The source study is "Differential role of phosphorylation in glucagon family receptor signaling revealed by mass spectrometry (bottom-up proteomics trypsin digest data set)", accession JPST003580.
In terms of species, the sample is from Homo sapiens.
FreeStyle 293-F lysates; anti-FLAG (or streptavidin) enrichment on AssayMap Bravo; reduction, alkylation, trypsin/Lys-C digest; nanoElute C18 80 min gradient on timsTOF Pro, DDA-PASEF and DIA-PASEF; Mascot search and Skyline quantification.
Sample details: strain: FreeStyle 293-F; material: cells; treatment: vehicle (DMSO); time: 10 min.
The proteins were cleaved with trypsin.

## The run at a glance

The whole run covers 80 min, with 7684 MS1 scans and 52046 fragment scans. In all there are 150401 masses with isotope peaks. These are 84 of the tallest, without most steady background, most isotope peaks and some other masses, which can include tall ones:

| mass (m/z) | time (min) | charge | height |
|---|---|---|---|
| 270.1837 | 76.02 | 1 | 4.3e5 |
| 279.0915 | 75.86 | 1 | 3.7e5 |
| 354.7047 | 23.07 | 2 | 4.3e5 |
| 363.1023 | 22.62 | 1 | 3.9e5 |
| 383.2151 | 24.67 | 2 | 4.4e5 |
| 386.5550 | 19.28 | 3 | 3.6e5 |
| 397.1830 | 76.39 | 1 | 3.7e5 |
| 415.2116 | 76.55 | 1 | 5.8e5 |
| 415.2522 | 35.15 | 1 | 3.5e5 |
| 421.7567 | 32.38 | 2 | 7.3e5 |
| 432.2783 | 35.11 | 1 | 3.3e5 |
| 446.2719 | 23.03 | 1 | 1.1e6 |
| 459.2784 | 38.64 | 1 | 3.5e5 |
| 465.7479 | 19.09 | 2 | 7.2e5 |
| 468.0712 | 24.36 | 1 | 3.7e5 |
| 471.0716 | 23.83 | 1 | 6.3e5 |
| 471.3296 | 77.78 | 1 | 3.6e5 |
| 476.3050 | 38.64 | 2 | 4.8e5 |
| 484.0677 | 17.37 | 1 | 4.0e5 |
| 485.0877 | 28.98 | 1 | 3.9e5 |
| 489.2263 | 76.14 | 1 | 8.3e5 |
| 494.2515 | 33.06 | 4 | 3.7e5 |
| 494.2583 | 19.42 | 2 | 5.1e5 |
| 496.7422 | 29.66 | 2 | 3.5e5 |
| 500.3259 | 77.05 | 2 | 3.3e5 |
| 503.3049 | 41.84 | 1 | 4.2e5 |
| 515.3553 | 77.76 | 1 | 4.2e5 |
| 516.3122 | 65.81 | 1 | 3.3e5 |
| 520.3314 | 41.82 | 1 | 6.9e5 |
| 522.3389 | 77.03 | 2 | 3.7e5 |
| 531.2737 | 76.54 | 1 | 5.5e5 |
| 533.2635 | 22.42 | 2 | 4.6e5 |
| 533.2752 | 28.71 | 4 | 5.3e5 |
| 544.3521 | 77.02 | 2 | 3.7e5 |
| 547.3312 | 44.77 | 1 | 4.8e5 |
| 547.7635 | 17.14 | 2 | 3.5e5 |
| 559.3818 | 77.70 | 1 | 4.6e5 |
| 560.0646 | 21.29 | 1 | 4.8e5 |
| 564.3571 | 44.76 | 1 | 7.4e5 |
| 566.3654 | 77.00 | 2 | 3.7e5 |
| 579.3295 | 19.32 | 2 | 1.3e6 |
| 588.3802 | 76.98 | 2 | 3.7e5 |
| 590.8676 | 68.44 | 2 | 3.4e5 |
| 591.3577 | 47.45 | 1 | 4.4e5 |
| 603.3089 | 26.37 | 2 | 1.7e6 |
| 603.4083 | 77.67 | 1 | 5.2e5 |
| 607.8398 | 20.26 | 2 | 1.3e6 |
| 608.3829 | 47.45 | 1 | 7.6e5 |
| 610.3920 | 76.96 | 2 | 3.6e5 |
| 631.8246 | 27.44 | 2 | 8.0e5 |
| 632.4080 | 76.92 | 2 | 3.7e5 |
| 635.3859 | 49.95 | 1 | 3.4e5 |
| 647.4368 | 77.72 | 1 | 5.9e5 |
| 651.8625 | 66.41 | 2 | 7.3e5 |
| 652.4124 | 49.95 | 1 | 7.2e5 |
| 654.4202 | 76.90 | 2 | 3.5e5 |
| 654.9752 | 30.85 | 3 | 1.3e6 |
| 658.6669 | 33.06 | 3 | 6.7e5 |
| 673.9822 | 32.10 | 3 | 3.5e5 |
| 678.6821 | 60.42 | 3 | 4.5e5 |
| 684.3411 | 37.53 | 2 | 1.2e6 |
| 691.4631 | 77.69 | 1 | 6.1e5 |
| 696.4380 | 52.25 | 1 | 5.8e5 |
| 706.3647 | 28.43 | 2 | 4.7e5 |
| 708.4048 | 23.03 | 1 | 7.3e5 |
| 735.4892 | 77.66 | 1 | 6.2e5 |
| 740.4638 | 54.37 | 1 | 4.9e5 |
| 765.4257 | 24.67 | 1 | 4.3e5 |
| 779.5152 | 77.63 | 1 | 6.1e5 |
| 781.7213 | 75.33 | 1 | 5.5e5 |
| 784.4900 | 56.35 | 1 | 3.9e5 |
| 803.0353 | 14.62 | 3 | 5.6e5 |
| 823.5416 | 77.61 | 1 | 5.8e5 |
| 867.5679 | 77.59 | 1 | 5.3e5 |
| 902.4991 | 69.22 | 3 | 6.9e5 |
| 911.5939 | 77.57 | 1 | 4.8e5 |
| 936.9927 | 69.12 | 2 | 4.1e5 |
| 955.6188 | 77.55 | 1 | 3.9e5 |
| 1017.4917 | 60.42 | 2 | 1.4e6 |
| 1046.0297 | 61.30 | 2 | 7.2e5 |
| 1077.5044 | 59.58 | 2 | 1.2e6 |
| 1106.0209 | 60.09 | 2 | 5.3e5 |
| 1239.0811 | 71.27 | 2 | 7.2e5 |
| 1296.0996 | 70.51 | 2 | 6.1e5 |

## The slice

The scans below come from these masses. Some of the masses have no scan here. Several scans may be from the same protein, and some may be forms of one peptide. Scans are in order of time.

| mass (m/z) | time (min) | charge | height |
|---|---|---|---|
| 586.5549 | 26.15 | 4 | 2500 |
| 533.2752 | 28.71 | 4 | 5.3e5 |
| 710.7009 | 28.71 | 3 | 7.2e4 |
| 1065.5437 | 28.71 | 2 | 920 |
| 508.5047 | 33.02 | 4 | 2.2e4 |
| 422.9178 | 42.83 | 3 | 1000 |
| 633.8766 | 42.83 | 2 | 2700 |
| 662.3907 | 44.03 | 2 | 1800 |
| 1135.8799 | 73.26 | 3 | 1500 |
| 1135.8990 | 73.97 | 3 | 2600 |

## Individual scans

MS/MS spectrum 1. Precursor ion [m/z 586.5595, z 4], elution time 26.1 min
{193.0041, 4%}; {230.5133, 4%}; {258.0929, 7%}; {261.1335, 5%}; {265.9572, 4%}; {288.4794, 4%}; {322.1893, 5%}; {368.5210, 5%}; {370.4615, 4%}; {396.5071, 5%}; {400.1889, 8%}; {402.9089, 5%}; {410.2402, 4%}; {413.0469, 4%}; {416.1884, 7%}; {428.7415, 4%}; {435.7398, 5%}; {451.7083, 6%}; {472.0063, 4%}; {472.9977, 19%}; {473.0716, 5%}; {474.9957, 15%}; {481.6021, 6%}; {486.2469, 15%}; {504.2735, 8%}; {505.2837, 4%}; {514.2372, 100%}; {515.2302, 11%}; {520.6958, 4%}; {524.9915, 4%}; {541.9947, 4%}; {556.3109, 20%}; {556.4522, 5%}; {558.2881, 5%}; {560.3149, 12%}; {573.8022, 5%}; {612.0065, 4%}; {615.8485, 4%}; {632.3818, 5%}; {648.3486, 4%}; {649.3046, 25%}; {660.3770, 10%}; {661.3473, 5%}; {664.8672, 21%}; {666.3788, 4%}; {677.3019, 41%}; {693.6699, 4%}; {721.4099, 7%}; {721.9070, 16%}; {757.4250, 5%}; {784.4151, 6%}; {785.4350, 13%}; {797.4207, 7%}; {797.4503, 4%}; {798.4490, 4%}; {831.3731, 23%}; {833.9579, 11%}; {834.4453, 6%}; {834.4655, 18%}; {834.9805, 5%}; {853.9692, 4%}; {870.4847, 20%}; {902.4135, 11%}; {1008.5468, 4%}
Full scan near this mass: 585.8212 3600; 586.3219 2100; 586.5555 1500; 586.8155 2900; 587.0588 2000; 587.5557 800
Peptide matches:
#1 RDQNYPGAIAIHHPNVAE[Carbamidomethyl]KR (45%)
#2 RDQNYPGAIAIHHPNVAEK[Carbamidomethyl]R (25%)
Protein: Protease 1 (P15636, Achromobacter lyticus), a common contaminant, if the peptide is right
Peak identities (best match): {"560.31": "y4", "870.48": "y7", "435.74": "y7²⁺", "504.27": "y8²⁺", "664.87": "y11²⁺", "721.41": "y12²⁺", "785.44": "y14²⁺", "833.96": "y15²⁺", "556.31": "y15³⁺", "400.19": "b3", "514.24": "b4", "677.30": "b5", "831.37": "b7", "416.19": "b7²⁺", "902.41": "b8", "451.71": "b8²⁺", "649.30": "a5", "322.19": "internal AIH", "410.24": "internal PGAIA", "834.47": "y15²⁺ isotope"}

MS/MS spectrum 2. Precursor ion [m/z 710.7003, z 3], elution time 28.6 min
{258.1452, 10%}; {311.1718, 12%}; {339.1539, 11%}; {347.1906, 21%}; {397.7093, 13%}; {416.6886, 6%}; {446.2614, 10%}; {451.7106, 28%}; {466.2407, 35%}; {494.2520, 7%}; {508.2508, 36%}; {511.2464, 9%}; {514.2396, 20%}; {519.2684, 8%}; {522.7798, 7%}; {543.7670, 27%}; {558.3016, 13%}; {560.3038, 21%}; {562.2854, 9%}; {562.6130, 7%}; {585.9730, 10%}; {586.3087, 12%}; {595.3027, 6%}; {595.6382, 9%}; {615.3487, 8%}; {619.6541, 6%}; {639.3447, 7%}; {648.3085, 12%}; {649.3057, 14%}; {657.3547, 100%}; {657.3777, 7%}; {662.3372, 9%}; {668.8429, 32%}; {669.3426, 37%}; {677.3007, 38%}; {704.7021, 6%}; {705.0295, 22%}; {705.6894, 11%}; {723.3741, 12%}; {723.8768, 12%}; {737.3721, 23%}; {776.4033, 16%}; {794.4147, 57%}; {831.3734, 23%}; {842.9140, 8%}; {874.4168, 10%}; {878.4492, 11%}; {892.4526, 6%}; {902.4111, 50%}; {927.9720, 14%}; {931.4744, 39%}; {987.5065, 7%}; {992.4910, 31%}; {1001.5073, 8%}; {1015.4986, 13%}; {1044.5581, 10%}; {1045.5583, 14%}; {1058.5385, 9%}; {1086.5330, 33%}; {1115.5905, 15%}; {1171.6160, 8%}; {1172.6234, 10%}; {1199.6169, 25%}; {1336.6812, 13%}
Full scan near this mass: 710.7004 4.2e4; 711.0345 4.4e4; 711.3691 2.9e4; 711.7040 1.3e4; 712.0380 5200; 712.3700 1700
Peptide matches:
#1 RDQNYPGAIAIHHPNVAEK (99%)
Protein: Protease 1 (P15636, Achromobacter lyticus), a common contaminant
Peak identities: {"347.19": "y3", "446.26": "y4", "560.30": "y5", "657.35": "y6", "794.41": "y7", "397.71": "y7²⁺", "931.47": "y8", "466.24": "y8²⁺", "1044.56": "y9", "522.78": "y9²⁺", "1115.59": "y10", "558.30": "y10²⁺", "514.24": "b4", "677.30": "b5", "339.15": "b5²⁺", "831.37": "b7", "902.41": "b8", "451.71": "b8²⁺", "1015.50": "b9", "508.25": "b9²⁺", "1086.53": "b10", "543.77": "b10²⁺", "1199.62": "b11", "1336.68": "b12", "668.84": "b12²⁺", "737.37": "b13²⁺", "842.91": "b15²⁺", "892.45": "b16²⁺", "927.97": "b17²⁺", "992.49": "b18²⁺", "258.15": "y2-H2O", "639.34": "y6-H2O", "776.40": "y7-H2O", "649.31": "a5", "874.42": "a8", "987.51": "a9", "1058.54": "a10", "1171.62": "a11", "704.70": "precursor-H2O³⁺", "705.03": "precursor-NH3³⁺", "311.17": "internal PNV", "669.34": "b12²⁺ isotope", "1172.62": "a11 isotope"}

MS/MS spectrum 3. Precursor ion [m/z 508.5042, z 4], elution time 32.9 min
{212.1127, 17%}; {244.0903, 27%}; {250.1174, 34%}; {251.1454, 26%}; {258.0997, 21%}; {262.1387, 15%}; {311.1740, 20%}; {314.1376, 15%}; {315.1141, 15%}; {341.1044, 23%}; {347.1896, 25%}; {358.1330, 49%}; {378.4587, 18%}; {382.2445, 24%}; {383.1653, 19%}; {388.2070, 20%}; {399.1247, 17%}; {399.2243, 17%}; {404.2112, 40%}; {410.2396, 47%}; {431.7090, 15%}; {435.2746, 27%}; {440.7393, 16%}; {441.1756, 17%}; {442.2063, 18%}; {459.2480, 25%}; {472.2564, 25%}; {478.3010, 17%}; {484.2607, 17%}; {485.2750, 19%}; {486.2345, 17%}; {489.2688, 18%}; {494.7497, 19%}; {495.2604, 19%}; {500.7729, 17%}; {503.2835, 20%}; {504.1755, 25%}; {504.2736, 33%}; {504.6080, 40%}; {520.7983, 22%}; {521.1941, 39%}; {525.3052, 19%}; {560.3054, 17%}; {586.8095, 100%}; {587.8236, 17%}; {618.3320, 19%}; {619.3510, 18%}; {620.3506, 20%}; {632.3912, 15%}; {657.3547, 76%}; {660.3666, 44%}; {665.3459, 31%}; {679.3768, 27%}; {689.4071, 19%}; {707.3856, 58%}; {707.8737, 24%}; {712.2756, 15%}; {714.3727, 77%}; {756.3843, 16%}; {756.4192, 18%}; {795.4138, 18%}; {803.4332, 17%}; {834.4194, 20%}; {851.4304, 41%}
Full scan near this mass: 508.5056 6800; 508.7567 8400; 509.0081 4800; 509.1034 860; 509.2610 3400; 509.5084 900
Peptide matches:
#1 DQNYPGAIAIHH[Carbamidomethyl]PNVAEK (35%)
#2 DQNYPGAIAIHHPNVAE[Carbamidomethyl]K (35%)
Protein: Protease 1 (P15636, Achromobacter lyticus), a common contaminant, if the peptide is right
Peak identities (best match): {"347.19": "y3", "560.31": "y5", "657.35": "y6", "851.43": "y7", "494.75": "y8²⁺", "586.81": "y10²⁺", "707.39": "y13²⁺", "504.27": "y14³⁺", "244.09": "b2", "358.13": "b3", "521.19": "b4", "834.42": "y7-NH3", "486.23": "y8-NH3²⁺", "341.10": "b3-NH3", "504.18": "b4-NH3", "410.24": "internal PGAIA", "504.61": "y14³⁺ isotope"}

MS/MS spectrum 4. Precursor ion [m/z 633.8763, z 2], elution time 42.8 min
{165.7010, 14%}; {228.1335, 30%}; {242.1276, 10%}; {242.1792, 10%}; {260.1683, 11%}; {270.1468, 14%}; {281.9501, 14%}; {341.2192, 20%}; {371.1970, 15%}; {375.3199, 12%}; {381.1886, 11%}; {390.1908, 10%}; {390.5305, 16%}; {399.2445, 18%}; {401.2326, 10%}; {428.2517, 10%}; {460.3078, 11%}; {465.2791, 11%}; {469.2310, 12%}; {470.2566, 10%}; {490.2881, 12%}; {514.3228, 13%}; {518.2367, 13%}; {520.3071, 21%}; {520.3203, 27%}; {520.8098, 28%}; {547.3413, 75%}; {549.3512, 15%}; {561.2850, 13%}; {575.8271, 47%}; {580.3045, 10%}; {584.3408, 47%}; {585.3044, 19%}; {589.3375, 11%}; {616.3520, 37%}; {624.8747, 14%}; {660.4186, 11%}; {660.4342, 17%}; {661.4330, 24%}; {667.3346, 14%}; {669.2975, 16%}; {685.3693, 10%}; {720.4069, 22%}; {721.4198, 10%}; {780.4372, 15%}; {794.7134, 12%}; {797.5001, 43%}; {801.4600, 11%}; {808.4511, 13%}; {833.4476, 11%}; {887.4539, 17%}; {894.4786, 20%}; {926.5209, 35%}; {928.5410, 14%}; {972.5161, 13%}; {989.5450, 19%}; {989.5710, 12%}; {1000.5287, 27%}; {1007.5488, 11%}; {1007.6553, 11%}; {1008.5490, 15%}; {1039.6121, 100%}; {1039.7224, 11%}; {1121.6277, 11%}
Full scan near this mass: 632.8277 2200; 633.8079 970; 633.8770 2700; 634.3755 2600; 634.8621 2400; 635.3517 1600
Peptide matches:
#1 VQIEHISSLIK (99%)
Protein: 26S proteasome non-ATPase regulatory subunit 11 (PSMD11, O00231)
Peak identities: {"460.31": "y4", "547.34": "y5", "660.43": "y6", "797.50": "y7", "399.24": "y7²⁺", "926.52": "y8", "1039.61": "y9", "520.31": "y9²⁺", "584.34": "y10²⁺", "228.13": "b2", "341.22": "b3", "470.26": "b4", "720.41": "b6", "894.48": "b8", "1007.55": "b9", "575.83": "y10-NH3²⁺", "989.55": "b9-H2O", "624.87": "precursor-H2O²⁺"}

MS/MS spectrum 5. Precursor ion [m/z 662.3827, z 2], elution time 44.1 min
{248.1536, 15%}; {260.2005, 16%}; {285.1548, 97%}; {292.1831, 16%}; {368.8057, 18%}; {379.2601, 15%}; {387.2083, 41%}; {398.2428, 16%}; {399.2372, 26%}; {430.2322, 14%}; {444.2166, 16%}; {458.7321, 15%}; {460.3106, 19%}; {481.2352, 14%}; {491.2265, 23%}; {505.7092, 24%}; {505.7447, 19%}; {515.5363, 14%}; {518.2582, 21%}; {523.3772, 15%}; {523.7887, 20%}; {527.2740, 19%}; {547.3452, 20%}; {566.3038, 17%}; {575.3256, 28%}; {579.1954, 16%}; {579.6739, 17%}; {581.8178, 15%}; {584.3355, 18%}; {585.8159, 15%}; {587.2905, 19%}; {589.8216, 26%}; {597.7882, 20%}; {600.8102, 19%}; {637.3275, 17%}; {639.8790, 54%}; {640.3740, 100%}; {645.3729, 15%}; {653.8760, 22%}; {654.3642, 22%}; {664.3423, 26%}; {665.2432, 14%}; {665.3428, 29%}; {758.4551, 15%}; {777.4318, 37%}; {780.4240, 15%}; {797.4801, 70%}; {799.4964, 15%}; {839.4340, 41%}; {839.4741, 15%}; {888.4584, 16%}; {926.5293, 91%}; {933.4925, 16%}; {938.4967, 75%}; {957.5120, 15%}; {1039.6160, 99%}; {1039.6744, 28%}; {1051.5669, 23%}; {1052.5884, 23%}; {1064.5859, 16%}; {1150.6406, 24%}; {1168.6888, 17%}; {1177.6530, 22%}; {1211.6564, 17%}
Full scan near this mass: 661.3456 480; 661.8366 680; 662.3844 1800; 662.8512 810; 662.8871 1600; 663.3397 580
Relative to scan 4, this peptide measures about 57.01 Da heavier. Shared peaks include that scan's y4, y5, y8, y9 and y10²⁺. Shifted by that mass: scan 4's b2 to 285.15, b3 to 398.24, b4 to 527.27, b6 to 777.43.
Peptide matches:
#1 [Carbamidomethyl]-VQIEHISSLIK (85%)
Protein: 26S proteasome non-ATPase regulatory subunit 11 (PSMD11, O00231)
Peak identities: {"260.20": "y2", "460.31": "y4", "547.35": "y5", "797.48": "y7", "926.53": "y8", "1039.62": "y9", "584.34": "y10²⁺", "285.15": "b2", "398.24": "b3", "527.27": "b4", "664.34": "b5", "777.43": "b6", "1064.59": "b9", "1177.65": "b10", "1150.64": "y10-NH3", "575.33": "y10-H2O²⁺", "933.49": "b8-H2O", "523.79": "b9-H2O²⁺", "653.88": "precursor-NH3²⁺"}

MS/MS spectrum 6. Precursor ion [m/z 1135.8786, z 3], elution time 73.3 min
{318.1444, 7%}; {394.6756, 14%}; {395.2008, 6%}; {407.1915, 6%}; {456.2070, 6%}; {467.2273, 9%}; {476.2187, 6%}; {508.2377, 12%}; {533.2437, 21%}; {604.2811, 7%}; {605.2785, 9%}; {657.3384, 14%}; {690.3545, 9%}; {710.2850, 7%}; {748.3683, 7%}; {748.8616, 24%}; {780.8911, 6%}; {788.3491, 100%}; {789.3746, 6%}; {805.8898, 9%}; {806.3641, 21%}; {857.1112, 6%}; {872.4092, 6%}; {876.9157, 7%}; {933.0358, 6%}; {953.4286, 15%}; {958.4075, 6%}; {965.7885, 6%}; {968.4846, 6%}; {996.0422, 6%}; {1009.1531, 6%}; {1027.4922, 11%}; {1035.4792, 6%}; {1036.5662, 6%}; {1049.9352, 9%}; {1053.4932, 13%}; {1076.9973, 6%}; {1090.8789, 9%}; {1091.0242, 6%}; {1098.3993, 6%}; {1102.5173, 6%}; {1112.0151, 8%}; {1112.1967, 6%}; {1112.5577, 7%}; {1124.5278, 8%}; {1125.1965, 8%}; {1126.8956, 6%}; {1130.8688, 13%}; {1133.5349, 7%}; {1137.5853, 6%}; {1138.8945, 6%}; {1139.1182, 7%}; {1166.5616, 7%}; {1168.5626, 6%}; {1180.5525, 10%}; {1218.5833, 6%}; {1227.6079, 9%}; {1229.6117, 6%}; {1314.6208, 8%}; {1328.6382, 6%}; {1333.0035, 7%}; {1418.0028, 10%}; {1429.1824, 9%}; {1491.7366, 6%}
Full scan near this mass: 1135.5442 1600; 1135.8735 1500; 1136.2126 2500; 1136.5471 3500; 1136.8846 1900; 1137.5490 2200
Peptide matches:
#1 ATYATSDFTLLELNNAANPAFNLFW[Oxidation]AGWDR (40%)
Protein: Protease 1 (P15636, Achromobacter lyticus), a common contaminant, if the peptide is right
Peak identities: {"476.22": "y3", "533.24": "y4", "604.28": "y5", "806.36": "y6", "953.43": "y7", "1180.55": "y9", "748.37": "y12²⁺", "1112.20": "y29³⁺", "407.19": "b4", "508.24": "b5", "710.29": "b7", "958.41": "b9", "788.35": "y6-H2O", "394.68": "y6-H2O²⁺", "1102.52": "y19-H2O²⁺", "318.14": "b3-H2O", "1053.49": "b10-H2O", "1166.56": "b11-H2O", "690.35": "internal PAFNLF"}

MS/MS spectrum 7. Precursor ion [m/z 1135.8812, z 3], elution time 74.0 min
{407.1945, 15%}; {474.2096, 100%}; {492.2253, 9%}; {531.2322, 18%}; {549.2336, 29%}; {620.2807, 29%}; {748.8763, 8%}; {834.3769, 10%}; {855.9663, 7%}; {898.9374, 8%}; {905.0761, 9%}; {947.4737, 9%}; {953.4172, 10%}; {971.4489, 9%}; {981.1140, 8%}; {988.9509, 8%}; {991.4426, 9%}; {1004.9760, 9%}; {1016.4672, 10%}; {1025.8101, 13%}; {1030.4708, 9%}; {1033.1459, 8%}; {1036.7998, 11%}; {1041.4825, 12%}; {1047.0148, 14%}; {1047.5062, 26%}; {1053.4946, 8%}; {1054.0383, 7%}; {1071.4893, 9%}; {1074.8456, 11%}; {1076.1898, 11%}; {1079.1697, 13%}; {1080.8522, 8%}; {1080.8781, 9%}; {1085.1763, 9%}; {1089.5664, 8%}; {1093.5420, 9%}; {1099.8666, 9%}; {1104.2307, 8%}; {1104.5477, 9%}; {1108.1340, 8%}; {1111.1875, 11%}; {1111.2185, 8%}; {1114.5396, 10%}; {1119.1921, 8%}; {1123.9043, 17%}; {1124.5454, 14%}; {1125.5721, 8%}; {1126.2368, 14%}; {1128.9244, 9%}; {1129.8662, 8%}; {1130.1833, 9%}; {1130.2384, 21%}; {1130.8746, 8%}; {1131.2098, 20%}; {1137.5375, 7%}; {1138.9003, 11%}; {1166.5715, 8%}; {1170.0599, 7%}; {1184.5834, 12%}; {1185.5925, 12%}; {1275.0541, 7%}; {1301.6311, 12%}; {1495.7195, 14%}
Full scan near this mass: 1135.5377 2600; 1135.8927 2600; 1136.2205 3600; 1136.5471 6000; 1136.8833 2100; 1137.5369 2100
Peptide matches:
#1 ATYATSDFTLLELNNAANPAFNLFWAGW[Oxidation]DR (40%)
Protein: Protease 1 (P15636, Achromobacter lyticus), a common contaminant, if the peptide is right
Peak identities: {"492.23": "y3", "549.23": "y4", "620.28": "y5", "953.42": "y7", "1495.72": "y12", "1047.01": "y18²⁺", "407.19": "b4", "1071.49": "b10", "1184.58": "b11", "474.21": "y3-H2O", "531.23": "y4-H2O", "1053.49": "b10-H2O", "1166.57": "b11-H2O", "1129.87": "precursor-H2O³⁺", "1130.18": "precursor-NH3³⁺", "1185.59": "b11 isotope"}

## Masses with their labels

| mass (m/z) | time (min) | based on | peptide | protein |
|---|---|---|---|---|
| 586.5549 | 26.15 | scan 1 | RDQNYPGAIAIHHPNVAE[Carbamidomethyl]KR (only a guess) | Protease 1 (P15636) of Achromobacter lyticus, a contaminant, if the peptide is right |
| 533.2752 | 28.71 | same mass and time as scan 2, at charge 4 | RDQNYPGAIAIHHPNVAEK | Protease 1 (P15636) of Achromobacter lyticus, a contaminant |
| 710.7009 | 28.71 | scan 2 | RDQNYPGAIAIHHPNVAEK | Protease 1 (P15636) of Achromobacter lyticus, a contaminant |
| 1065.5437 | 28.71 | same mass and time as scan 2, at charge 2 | RDQNYPGAIAIHHPNVAEK | Protease 1 (P15636) of Achromobacter lyticus, a contaminant |
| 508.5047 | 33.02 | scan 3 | DQNYPGAIAIHH[Carbamidomethyl]PNVAEK (only a guess) | Protease 1 (P15636) of Achromobacter lyticus, a contaminant, if the peptide is right |
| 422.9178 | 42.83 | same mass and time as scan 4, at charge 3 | VQIEHISSLIK | PSMD11 |
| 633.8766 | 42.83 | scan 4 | VQIEHISSLIK | PSMD11 |
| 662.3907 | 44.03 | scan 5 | [Carbamidomethyl]-VQIEHISSLIK | PSMD11 |
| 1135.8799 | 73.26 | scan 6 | ATYATSDFTLLELNNAANPAFNLFW[Oxidation]AGWDR (only a guess) | Protease 1 (P15636) of Achromobacter lyticus, a contaminant, if the peptide is right |
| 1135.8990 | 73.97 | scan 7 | ATYATSDFTLLELNNAANPAFNLFWAGW[Oxidation]DR (only a guess) | Protease 1 (P15636) of Achromobacter lyticus, a contaminant, if the peptide is right |